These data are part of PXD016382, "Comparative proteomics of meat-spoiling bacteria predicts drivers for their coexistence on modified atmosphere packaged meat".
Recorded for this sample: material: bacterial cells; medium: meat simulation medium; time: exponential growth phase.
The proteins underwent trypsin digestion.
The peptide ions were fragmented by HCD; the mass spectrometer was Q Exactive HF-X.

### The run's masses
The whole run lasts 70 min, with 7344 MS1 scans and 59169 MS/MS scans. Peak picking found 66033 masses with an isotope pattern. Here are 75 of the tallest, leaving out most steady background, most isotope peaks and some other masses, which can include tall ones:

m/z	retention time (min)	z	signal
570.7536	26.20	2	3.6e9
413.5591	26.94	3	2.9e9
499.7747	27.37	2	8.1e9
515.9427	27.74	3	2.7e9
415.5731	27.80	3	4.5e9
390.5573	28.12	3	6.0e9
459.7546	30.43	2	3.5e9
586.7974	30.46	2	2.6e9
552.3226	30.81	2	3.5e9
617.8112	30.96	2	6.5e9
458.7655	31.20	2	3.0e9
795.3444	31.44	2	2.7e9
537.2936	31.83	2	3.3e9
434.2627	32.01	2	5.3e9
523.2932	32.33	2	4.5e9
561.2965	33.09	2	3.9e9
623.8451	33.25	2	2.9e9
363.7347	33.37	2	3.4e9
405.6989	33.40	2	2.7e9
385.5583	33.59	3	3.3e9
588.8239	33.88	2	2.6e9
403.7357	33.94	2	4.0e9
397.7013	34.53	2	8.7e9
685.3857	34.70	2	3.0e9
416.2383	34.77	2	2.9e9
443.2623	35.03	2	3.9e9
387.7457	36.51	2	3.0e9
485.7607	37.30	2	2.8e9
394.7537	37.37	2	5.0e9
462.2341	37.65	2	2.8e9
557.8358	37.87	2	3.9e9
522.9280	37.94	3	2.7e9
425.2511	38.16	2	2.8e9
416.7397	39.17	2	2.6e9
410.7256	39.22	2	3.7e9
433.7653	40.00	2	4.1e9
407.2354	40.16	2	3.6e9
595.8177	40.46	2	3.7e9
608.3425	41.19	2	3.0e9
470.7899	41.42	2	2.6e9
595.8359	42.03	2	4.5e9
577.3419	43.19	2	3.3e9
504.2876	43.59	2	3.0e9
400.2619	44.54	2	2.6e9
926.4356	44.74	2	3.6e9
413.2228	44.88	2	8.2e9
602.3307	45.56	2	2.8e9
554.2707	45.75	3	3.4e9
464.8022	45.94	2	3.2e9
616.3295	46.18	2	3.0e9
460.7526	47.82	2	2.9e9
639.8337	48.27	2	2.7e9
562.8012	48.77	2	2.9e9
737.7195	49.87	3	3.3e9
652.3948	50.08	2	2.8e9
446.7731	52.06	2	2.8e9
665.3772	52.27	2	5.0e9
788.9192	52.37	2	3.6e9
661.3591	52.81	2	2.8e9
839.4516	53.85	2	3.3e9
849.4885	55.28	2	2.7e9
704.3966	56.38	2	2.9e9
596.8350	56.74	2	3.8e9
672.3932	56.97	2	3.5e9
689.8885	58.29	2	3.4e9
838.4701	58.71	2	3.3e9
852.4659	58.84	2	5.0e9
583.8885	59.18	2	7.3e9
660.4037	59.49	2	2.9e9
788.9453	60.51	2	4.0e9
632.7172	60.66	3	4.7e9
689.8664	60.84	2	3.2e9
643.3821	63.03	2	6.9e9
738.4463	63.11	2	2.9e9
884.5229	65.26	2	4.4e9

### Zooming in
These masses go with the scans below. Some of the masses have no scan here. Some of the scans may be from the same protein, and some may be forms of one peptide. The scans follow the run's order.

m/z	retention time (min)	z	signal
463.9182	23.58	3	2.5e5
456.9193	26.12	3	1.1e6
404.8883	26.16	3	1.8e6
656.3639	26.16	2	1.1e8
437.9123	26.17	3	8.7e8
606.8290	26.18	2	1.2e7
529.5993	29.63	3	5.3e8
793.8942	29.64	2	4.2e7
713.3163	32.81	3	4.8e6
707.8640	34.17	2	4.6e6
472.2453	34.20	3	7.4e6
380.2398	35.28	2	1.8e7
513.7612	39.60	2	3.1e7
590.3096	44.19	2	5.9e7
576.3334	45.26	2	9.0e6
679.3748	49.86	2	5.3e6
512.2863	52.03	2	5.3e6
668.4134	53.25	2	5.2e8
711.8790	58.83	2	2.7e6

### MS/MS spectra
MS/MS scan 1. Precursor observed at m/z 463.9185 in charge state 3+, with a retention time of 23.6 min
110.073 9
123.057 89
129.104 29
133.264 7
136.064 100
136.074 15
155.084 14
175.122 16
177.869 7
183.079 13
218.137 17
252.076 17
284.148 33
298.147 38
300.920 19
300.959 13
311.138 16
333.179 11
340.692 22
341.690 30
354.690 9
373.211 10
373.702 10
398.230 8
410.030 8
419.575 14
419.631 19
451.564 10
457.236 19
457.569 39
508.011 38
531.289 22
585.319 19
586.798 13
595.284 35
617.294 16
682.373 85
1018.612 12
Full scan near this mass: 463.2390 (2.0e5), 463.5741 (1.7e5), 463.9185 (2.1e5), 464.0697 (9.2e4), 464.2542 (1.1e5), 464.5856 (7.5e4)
Matched peaks: 682.373 [y6]; 298.147 [b5++]; 595.284 [b5]; 341.690 [y6++]; 531.289 [b5-CH4SO]; 585.319 [y5]; 175.122 [y1]; 333.179 [y6-NH3++]; 354.690 [b6++]; 110.073 [imm H]; 398.230 [y7++]
Sequence: GRPM[Oxidation]HLPNAQPR
Assignment confidence: probable, 90%
From: Putative metal-dependent HD phosphohydrolase (BTBSAS_20056, A0A2X0QCG2)

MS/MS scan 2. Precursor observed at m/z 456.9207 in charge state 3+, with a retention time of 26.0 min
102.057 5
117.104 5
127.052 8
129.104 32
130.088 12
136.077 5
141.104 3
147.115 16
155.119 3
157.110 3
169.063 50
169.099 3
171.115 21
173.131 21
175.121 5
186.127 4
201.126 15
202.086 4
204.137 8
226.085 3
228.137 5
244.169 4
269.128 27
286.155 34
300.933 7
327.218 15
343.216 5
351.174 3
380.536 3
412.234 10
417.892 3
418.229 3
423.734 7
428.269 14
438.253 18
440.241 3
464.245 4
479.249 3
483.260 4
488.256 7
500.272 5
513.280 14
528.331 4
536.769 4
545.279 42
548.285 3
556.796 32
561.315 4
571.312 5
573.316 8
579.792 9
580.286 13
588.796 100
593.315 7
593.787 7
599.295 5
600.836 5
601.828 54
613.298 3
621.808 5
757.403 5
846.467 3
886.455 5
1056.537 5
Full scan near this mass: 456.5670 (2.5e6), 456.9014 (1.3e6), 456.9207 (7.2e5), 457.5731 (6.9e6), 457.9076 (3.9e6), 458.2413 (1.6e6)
Matched peaks: 500.272 [y8++]; 228.137 [b2]; 343.216 [y3]; 571.312 [y10++]; 886.455 [y7]; 102.057 [imm E]; 175.121 [y1]; 757.403 [y6]; 528.331 [y4]; 157.110 [y1-H2O]
Sequence: VQAALENDK[Carbamidomethyl]PAR
Assignment confidence: favoured, 75%
From: Ribosome-binding ATPase YchF (engD, A0A1D2KFK5), if the peptide is right

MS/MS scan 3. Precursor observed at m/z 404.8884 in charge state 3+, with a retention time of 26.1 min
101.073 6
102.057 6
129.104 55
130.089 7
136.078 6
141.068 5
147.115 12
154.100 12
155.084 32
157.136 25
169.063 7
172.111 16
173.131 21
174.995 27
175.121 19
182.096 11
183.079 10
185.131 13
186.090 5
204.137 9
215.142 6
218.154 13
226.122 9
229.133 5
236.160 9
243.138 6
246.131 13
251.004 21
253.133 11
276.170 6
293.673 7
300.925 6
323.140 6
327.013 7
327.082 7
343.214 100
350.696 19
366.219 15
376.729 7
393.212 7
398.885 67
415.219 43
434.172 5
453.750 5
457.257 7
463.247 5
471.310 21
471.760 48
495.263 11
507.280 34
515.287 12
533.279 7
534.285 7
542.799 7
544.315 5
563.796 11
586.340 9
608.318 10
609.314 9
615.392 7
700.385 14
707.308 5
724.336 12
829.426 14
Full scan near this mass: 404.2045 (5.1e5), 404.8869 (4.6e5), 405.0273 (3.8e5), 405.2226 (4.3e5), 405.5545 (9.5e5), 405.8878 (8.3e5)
Matched peaks: 343.214 [y3]; 398.885 [precursor-H2O+++]; 471.760 [y8++]; 415.219 [y7++]; 507.280 [y9++]; 157.136 [AL-CO internal]; 471.310 [y4]; 350.696 [y6++]; 175.121 [y1]; 172.111 [y3++]; 366.219 [b4-H2O]; 829.426 [y7]; 700.385 [y6]; 185.131 [AL internal]; 724.336 [b7-H2O]; 495.263 [b5-H2O]; 253.133 [b3-H2O]; 182.096 [b2-H2O]; 183.079 [b2-NH3]; 236.160 [y4++]; 586.340 [y5]; 609.314 [b6-H2O]; 542.799 [y10++]; 293.673 [y5++]; 534.285 [y10-NH3++]; 101.073 [a1]; 102.057 [imm E]; 215.142 [LE-CO internal]; 243.138 [LE internal]; 463.247 [y8-NH3++]; 229.133 [y2-NH3]
Sequence: QAALENDKPAR
Assignment confidence: secure, 99%
From: Ribosome-binding ATPase YchF (engD, A0A1D2KFK5)

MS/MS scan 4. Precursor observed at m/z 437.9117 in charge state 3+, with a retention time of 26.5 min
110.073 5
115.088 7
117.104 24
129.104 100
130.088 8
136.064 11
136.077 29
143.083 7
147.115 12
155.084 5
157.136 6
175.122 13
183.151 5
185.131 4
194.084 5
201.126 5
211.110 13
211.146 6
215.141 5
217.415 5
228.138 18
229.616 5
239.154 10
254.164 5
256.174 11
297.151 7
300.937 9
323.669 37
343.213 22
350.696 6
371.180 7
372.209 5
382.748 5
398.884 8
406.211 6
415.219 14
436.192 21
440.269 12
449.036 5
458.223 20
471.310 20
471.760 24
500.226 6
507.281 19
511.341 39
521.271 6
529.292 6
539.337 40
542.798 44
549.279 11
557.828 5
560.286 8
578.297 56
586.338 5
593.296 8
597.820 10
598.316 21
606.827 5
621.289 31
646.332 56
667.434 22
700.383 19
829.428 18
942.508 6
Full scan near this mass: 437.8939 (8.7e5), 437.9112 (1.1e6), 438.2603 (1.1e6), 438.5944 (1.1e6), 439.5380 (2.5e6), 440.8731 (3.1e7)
Against scan 3, this peptide measures about 99.07 Da heavier. The two peak together, so the shorter may have broken off the longer in the ion source. The peaks in common include that scan's y5, y6, y6++, y7, y7++, y8++, y9++ and y10++.
Matched peaks: 542.798 [y10++]; 471.760 [y8++]; 343.213 [y3]; 598.316 [y11-NH3++]; 471.310 [y4]; 507.281 [y9++]; 700.383 [y6]; 829.428 [y7]; 228.138 [b2]; 415.219 [y7++]; 211.110 [b2-NH3]; 175.122 [y1]; 597.820 [y11-H2O++]; 942.508 [y8]; 406.211 [y7-H2O++]; 350.696 [y6++]; 606.827 [y11++]; 586.338 [y5]
Sequence: VQAALENDKPAR
Assignment confidence: secure, 99%
From: Ribosome-binding ATPase YchF (engD, A0A1D2KFK5)
Likely co-fragmented peptide: VRPSVKPIC[Carbamidomethyl]EK (3+), giving 147.115 [y1]; 436.192 [y3]; 440.269 [b4]; 539.337 [b5]; 549.279 [y4]; 646.332 [y5]; 667.434 [b6]

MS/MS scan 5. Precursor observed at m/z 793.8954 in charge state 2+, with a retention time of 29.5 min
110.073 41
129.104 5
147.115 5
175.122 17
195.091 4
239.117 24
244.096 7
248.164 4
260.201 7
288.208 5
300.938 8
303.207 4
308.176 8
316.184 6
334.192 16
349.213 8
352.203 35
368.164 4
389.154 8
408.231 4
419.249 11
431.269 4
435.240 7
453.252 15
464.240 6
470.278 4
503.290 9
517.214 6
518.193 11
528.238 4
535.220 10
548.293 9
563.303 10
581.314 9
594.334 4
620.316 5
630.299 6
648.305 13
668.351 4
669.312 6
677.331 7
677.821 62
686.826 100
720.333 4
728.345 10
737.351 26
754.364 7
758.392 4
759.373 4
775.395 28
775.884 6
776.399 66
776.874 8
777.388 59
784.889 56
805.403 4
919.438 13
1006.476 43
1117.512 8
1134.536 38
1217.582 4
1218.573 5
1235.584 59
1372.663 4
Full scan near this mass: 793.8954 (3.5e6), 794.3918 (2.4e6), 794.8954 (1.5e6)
Matched peaks: 686.826 [y11++]; 677.821 [y11-H2O++]; 1235.584 [y10]; 784.889 [precursor-H2O++]; 1006.476 [y8]; 110.073 [imm H]; 1134.536 [y9]; 352.203 [b3]; 737.351 [y12++]; 239.117 [TH internal]; 175.122 [y1]; 334.192 [b3-H2O]; 453.252 [b4]; 919.438 [y7]; 419.249 [y3]; 728.345 [y12-H2O++]; 563.303 [b5-H2O]; 548.293 [y4]; 581.314 [b5]; 1117.512 [y9-NH3]; 677.331 [y5]; 435.240 [b4-H2O]; 288.208 [y2]; 1217.582 [y10-H2O]; 805.403 [y6]; 668.351 [b6]
Sequence: LTHTQSNQEEMLR
Assignment confidence: secure, 99%
From: ATP synthase epsilon chain (atpC, A0A1D2LG01)

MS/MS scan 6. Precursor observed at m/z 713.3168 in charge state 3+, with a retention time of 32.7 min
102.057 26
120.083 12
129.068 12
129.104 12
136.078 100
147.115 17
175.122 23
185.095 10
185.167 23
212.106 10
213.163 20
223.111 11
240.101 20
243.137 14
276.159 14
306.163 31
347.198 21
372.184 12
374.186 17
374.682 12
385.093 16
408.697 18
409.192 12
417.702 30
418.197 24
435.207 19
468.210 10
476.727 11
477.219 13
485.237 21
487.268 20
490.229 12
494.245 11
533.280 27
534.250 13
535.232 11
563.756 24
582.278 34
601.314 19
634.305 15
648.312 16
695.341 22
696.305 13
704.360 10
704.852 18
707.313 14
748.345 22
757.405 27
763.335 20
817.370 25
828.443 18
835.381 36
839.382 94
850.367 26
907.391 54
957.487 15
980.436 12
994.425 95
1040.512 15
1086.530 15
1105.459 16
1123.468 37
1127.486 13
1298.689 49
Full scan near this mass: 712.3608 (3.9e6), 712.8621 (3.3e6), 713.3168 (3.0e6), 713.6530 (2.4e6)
Matched peaks: 136.078 [imm Y]; 994.425 [y9]; 907.391 [y8]; 1123.468 [y10]; 835.381 [b8-NH3]; 417.702 [b8-H2O++]; 533.280 [y4]; 850.367 [y7]; 102.057 [imm E]; 418.197 [b8-NH3++]; 563.756 [b10-H2O++]; 748.345 [b7-NH3]; 347.198 [y3]; 763.335 [y6]; 147.115 [y1]; 374.186 [b7-H2O++]; 648.312 [y5]; 1105.459 [y10-H2O]; 634.305 [b6-NH3]; 276.159 [y2]; 707.313 [precursor-H2O+++]; 1127.486 [b10-NH3]; 534.250 [b5-H2O]; 129.104 [y1-H2O]; 535.232 [b5-NH3]; 212.106 [b2-H2O]
Sequence: QTGQHVNSYESGSDDWAEK
Assignment confidence: secure, 99%
From: DUF1510 domain-containing protein (BTBSAS_110038, A0A291KHM4)

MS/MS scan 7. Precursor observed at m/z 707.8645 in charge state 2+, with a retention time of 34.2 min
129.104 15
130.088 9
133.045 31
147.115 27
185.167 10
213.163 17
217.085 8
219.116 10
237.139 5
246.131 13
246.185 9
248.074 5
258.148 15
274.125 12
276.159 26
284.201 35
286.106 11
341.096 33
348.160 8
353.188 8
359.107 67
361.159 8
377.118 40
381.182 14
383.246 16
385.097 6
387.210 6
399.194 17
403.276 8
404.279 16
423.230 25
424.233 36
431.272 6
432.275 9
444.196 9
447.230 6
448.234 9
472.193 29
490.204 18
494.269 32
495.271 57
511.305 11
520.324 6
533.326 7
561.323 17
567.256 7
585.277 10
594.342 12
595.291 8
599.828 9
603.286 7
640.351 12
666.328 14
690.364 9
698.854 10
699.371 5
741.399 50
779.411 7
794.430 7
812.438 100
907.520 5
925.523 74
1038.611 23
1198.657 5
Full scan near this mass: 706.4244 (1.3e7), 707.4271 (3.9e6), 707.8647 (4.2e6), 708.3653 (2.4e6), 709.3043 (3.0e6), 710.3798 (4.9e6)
Matched peaks: 812.438 [y7]; 925.523 [y8]; 359.107 [b3-H2O]; 741.399 [y6]; 377.118 [b3]; 133.045 [imm C(cam)]; 472.193 [b4-H2O]; 147.115 [y1]; 1038.611 [y9]; 490.204 [b4]; 383.246 [y3]; 129.104 [y1-H2O]; 246.131 [C[Carbamidomethyl]L-CO internal]; 274.125 [C[Carbamidomethyl]L internal]; 640.351 [y5]; 511.305 [y4]; 585.277 [b10++]; 698.854 [precursor-H2O++]; 246.185 [y2]; 130.088 [y1-NH3]; 599.828 [y10++]; 361.159 [SC[Carbamidomethyl]L internal]; 217.085 [b2]; 794.430 [y7-H2O]; 603.286 [b5]; 387.210 [C[Carbamidomethyl]LL internal]; 907.520 [y8-H2O]; 248.074 [SC[Carbamidomethyl] internal]; 237.139 [HV internal]
Sequence: ESC[Carbamidomethyl]LLATEQHVK
Assignment confidence: secure, 99%
From: Putative metal-dependent HD phosphohydrolase (BTBSAS_20056, A0A2X0QCG2)

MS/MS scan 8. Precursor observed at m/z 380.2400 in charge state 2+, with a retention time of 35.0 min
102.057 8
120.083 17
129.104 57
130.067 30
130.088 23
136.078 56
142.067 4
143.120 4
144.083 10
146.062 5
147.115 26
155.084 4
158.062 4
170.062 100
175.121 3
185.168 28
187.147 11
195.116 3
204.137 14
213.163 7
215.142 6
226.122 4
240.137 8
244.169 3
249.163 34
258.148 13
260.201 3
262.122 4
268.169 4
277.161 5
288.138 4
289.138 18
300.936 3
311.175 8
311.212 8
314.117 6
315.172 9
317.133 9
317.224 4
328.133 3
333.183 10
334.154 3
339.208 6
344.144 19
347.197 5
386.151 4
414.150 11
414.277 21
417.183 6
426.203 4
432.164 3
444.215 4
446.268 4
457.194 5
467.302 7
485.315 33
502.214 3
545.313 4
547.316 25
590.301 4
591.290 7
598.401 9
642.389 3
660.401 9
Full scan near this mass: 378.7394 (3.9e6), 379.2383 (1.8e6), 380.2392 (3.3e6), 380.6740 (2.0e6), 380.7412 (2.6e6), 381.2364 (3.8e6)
Matched peaks: 129.104 [y1-H2O]; 185.168 [a2]; 147.115 [y1]; 547.316 [y5]; 130.088 [y1-NH3]; 204.137 [y2]; 333.183 [y3]; 315.172 [y3-H2O]; 660.401 [y6]; 102.057 [imm E]; 213.163 [b2]; 446.268 [y4]; 642.389 [y6-H2O]
Sequence: VLTLEGK
Assignment confidence: probable, 95%
From: Putative metal-dependent HD phosphohydrolase (BTBSAS_20056, A0A2X0QCG2)
Likely co-fragmented peptide: YIAPGIK (2+), giving 260.201 [y2]; 317.224 [y3]; 414.277 [y4]; 485.315 [y5]; 598.401 [y6]

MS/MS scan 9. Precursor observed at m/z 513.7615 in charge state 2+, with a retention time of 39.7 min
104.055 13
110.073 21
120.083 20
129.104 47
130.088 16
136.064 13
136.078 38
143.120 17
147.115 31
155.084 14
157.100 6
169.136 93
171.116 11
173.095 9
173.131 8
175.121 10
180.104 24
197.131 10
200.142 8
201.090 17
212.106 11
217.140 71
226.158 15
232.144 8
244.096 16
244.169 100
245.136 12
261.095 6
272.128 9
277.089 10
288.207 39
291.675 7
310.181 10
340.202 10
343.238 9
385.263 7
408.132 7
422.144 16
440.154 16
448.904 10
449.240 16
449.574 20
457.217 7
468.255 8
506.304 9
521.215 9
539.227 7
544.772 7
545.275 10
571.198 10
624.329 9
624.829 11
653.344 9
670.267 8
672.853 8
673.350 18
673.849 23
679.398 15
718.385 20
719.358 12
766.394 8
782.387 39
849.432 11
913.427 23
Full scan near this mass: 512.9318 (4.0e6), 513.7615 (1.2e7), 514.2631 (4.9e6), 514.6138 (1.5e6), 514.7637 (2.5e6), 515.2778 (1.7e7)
Matched peaks: 244.169 [y2]; 217.140 [a2]; 129.104 [y1-H2O]; 782.387 [y6]; 136.078 [imm Y]; 147.115 [y1]; 913.427 [y7]; 718.385 [y6-CH4SO]; 130.088 [y1-NH3]; 440.154 [EM[Oxidation]Y internal]; 422.144 [EM[Oxidation]Y-H2O internal]; 226.158 [y2-H2O]; 104.055 [imm M]; 245.136 [b2]; 719.358 [b6-CH4SO]; 849.432 [y7-CH4SO]; 571.198 [MEM[Oxidation]Y internal]; 521.215 [b4]; 343.238 [y3]; 506.304 [y4]; 653.344 [y5]; 539.227 [EM[Oxidation]YV internal]; 457.217 [y7++]; 408.132 [MEM[Oxidation] internal]
Sequence: LMEM[Oxidation]YVPK
Assignment confidence: secure, 99%
From: Ribosome-binding ATPase YchF (engD, A0A1D2KFK5)

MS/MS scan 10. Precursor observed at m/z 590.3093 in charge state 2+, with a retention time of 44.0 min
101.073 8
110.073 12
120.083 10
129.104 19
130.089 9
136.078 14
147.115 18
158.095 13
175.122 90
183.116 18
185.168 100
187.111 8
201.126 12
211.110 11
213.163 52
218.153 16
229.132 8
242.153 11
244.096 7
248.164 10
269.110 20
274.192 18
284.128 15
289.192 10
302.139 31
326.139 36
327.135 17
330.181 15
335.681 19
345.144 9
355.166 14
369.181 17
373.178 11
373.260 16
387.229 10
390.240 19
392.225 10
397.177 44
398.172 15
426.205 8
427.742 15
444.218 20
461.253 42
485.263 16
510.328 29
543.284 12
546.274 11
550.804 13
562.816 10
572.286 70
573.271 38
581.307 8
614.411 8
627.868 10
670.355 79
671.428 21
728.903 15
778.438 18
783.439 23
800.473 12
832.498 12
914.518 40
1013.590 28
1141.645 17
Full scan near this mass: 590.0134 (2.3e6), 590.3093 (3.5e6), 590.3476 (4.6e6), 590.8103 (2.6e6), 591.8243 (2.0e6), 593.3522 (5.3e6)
Matched peaks: 175.122 [y1]; 670.355 [y5]; 397.177 [b4]; 326.139 [b3]; 510.328 [y4]; 783.439 [y6]; 335.681 [y5++]; 183.116 [a2]; 274.192 [y2]; 369.181 [a4]; 373.260 [y3]; 485.263 [y8++]; 427.742 [y7++]; 158.095 [y1-NH3]; 110.073 [imm H]; 211.110 [b2]; 392.225 [y6++]; 101.073 [imm Q]; 581.307 [precursor-H2O++]
Sequence: [Gln->pyro-Glu]-QVDAIC[Carbamidomethyl]HVVR
Assignment confidence: secure, 99%
From: Ribosome-binding ATPase YchF (engD, A0A1D2KFK5)

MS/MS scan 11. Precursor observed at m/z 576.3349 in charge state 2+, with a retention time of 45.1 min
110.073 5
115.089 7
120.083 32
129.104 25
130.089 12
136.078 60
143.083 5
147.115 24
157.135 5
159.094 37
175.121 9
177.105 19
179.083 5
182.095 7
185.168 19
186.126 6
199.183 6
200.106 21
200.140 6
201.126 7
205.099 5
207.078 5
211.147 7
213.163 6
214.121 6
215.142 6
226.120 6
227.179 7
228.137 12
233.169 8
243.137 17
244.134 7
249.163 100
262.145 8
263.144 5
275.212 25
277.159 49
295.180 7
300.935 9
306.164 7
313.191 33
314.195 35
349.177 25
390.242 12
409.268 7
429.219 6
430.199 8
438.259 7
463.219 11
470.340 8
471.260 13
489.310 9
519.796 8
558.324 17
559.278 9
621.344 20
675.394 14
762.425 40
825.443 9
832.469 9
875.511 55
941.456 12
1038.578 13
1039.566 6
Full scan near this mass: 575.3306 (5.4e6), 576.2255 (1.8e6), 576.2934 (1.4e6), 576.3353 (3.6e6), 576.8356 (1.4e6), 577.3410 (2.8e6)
Matched peaks: 249.163 [a2]; 136.078 [imm Y]; 875.511 [y7]; 277.159 [b2]; 762.425 [b6]; 159.094 [imm W]; 129.104 [y1-H2O]; 275.212 [y2]; 147.115 [y1]; 675.394 [y5]; 1038.578 [y8]; 130.089 [y1-NH3]; 390.242 [b3]; 489.310 [y4]; 519.796 [y8++]; 244.134 [DK internal]; 438.259 [y7++]; 201.126 [LS internal]
Sequence: LYLSWVDKK
Assignment confidence: secure, 99%
From: DUF1510 domain-containing protein (BTBSAS_110038, A0A291KHM4)

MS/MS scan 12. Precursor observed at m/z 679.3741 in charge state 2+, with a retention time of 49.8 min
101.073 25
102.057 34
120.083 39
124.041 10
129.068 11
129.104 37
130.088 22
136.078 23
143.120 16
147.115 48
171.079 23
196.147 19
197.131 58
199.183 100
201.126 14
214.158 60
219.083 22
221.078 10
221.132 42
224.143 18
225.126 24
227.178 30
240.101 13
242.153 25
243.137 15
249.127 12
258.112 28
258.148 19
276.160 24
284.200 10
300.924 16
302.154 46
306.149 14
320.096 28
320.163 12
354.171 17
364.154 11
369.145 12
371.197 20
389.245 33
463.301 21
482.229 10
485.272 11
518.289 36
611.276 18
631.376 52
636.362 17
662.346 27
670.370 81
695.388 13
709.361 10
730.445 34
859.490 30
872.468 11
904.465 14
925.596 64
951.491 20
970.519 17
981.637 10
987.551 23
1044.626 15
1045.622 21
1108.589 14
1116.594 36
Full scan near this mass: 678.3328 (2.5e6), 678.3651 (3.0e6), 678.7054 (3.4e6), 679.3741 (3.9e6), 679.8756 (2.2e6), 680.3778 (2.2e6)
Matched peaks: 670.370 [precursor-H2O++]; 214.158 [a2]; 631.376 [y5]; 147.115 [y1]; 129.104 [y1-H2O]; 1116.594 [y9]; 518.289 [y4]; 102.057 [imm E]; 730.445 [y6]; 389.245 [y3]; 859.490 [y7]; 258.112 [EQ internal]; 242.153 [b2]; 101.073 [a1]; 225.126 [b2-NH3]; 276.160 [y2]; 987.551 [y8]; 130.088 [y1-NH3]; 371.197 [b3]; 951.491 [b8-H2O]; 258.148 [y2-H2O]; 224.143 [b2-H2O]; 611.276 [b5-NH3]; 970.519 [y8-NH3]; 354.171 [b3-NH3]; 243.137 [LE internal]; 240.101 [EQ-H2O internal]; 485.272 [y8-H2O++]; 482.229 [b4-NH3]; 709.361 [b6-H2O]
Sequence: QLEQEVLELEK
Assignment confidence: secure, 99%
From: Uncharacterized protein (BTBSAS_250013, A0A2X0Q2Y4)

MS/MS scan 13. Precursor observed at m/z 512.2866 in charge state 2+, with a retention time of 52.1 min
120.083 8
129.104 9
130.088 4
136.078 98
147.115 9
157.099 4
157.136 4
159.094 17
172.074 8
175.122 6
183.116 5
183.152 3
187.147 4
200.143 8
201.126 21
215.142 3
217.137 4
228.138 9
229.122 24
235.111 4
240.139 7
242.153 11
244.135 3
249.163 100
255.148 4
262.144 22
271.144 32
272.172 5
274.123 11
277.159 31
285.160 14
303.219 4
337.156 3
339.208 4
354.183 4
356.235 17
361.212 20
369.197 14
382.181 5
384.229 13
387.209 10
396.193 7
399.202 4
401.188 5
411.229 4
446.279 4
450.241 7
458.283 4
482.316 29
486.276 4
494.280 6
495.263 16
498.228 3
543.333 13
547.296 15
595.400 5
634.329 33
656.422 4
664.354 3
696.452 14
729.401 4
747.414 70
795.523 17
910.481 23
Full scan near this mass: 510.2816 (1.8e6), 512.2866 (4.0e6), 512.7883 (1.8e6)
Compared with scan 11, the neutral mass is about 128.10 Da lighter. Recurring here: that scan's b2 and y1. Shifted by that mass: that scan's y4 to 361.212 (y3 here), y5 to 547.296 (y4 here), y7 to 747.414 (y6 here), y8 to 910.481 (y7 here).
Matched peaks: 249.163 [a2]; 136.078 [imm Y]; 747.414 [y6]; 634.329 [y5]; 277.159 [b2]; 910.481 [y7]; 262.144 [y2]; 201.126 [LS internal]; 361.212 [y3]; 159.094 [imm W]; 547.296 [y4]; 369.197 [LSW-H2O internal]; 274.123 [SW internal]; 387.209 [LSW internal]; 129.104 [y1-H2O]; 147.115 [y1]; 183.116 [LS-H2O internal]; 401.188 [WVD internal]; 130.088 [y1-NH3]; 486.276 [LSWV internal]; 729.401 [y6-H2O]; 244.135 [y2-H2O]
Sequence: LYLSWVDK
Assignment confidence: secure, 99%
From: DUF1510 domain-containing protein (BTBSAS_110038, A0A291KHM4)
Likely co-fragmented peptide: THPLTNLVLPGITR (3+), giving 175.122 [y1]; 446.279 [y4]; 543.333 [y5]; 656.422 [y6]; 664.354 [b6]

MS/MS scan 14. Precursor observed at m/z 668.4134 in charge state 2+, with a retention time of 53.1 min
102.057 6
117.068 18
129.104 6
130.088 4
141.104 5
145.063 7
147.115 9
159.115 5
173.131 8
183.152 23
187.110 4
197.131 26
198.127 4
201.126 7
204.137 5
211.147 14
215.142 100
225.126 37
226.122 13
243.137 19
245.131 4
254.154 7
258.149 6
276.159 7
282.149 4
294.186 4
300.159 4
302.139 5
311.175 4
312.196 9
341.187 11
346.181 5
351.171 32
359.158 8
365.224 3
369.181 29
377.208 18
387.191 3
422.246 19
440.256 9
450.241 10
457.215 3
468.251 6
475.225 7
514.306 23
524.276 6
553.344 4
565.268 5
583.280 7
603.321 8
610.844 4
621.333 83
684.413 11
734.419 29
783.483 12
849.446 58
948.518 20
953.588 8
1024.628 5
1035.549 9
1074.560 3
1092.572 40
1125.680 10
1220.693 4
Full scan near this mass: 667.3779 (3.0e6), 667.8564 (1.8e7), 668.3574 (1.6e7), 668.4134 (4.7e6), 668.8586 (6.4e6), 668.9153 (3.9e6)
Matched peaks: 514.306 [y5]; 183.152 [a2]; 422.246 [b5-H2O]; 211.147 [b2]; 783.483 [y8]; 684.413 [y7]; 1125.680 [y12]; 147.115 [y1]; 440.256 [b5]; 312.196 [b3]; 953.588 [y10]; 129.104 [y1-H2O]; 204.137 [y2]; 1024.628 [y11]; 553.344 [b6]; 294.186 [b3-H2O]; 130.088 [y1-NH3]; 187.110 [y2-NH3]; 311.175 [PNV internal]; 365.224 [b4-H2O]
Sequence: PLTAGIVGLPNVGK
Assignment confidence: secure, 99%
From: Ribosome-binding ATPase YchF (engD, A0A1D2KFK5)
Likely co-fragmented peptide: ELGSVDLPFTEK (2+), giving 243.137 [b2]; 276.159 [y2]; 300.159 [b3]; 377.208 [y3]; 387.191 [b4]; 524.276 [y4]; 621.333 [y5]; 734.419 [y6]; 849.446 [y7]; 948.518 [y8]; 1035.549 [y9]; 1092.572 [y10]

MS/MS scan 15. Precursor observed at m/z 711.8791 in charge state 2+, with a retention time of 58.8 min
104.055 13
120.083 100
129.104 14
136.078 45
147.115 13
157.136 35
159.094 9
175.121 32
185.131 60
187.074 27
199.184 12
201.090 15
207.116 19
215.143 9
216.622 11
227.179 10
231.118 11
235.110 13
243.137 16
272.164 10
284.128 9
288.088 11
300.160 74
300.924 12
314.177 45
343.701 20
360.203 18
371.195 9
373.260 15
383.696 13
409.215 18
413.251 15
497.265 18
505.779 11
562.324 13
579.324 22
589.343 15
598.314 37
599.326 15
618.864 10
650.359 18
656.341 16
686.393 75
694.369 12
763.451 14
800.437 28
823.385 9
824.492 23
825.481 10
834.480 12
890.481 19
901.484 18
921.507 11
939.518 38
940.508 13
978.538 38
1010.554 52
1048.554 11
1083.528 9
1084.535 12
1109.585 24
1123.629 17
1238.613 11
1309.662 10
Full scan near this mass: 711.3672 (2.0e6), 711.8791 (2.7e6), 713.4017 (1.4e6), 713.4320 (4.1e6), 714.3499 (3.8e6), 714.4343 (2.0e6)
Matched peaks: 120.083 [imm F]; 185.131 [b2]; 314.177 [b3]; 978.538 [y10]; 157.136 [a2]; 1109.585 [y11]; 579.324 [y5]; 650.359 [y6]; 409.215 [y3]; 129.104 [y1-H2O]; 763.451 [y7]; 147.115 [y1]; 104.055 [imm M]; 834.480 [y8]; 921.507 [y9]; 1238.613 [y12]; 1309.662 [y13]; 272.164 [SAL internal]
Sequence: IAEMGSALAGIFDK
Assignment confidence: secure, 99%
From: Phage tail tape measure protein (CNY62_01470, A0A1D2LT90)
Likely co-fragmented peptide: YADDKVMFLFTNPTDVVR (3+), giving 175.121 [y1]; 235.110 [b2]; 373.260 [y3]; 589.343 [y5]; 686.393 [y6]; 800.437 [y7]; 901.484 [y8]; 1048.554 [y9]; 1083.528 [b9]

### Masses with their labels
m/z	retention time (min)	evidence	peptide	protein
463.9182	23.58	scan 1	GRPM[Oxidation]HLPNAQPR	Putative metal-dependent HD phosphohydrolase (A0A2X0QCG2)
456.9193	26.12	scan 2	VQAALENDK[Carbamidomethyl]PAR (uncertain)	engD, if the peptide is right
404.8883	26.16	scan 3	QAALENDKPAR	engD
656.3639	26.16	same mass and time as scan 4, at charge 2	VQAALENDKPAR	engD
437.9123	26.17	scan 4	VQAALENDKPAR	engD
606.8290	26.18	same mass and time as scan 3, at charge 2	QAALENDKPAR	engD
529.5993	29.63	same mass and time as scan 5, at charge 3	LTHTQSNQEEMLR	atpC
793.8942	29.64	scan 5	LTHTQSNQEEMLR	atpC
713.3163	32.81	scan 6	QTGQHVNSYESGSDDWAEK	DUF1510 domain-containing protein (A0A291KHM4)
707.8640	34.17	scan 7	ESC[Carbamidomethyl]LLATEQHVK	Putative metal-dependent HD phosphohydrolase (A0A2X0QCG2)
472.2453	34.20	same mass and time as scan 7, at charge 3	ESC[Carbamidomethyl]LLATEQHVK	Putative metal-dependent HD phosphohydrolase (A0A2X0QCG2)
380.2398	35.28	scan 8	VLTLEGK	Putative metal-dependent HD phosphohydrolase (A0A2X0QCG2)
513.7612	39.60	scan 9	LMEM[Oxidation]YVPK	engD
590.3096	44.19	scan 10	[Gln->pyro-Glu]-QVDAIC[Carbamidomethyl]HVVR	engD
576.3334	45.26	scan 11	LYLSWVDKK	DUF1510 domain-containing protein (A0A291KHM4)
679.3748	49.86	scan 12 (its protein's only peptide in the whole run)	QLEQEVLELEK	Uncharacterized protein (A0A2X0Q2Y4) (rests on one peptide)
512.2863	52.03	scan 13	LYLSWVDK	DUF1510 domain-containing protein (A0A291KHM4)
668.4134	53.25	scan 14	PLTAGIVGLPNVGK	engD
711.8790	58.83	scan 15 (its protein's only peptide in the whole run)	IAEMGSALAGIFDK	Phage tail tape measure protein (A0A1D2LT90) (rests on one peptide)

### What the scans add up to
- Scans 1, 7 and 8: 3 peptides of Putative metal-dependent HD phosphohydrolase (BTBSAS_20056, A0A2X0QCG2). These scans cover residues 9-20, 116-122 and 149-160 of its 221 residues.
- Scans 3, 4, 9, 10 and 14: 5 peptides of Ribosome-binding ATPase YchF (engD, A0A1D2KFK5). These scans cover residues 2-15, 54-61, 96-105 and 168-179 of its 366 residues. Scan 2 may belong here too.
- Scans 6, 11 and 13: 3 peptides of DUF1510 domain-containing protein (BTBSAS_110038, A0A291KHM4). These scans cover residues 148-166 and 212-220 of its 236 residues.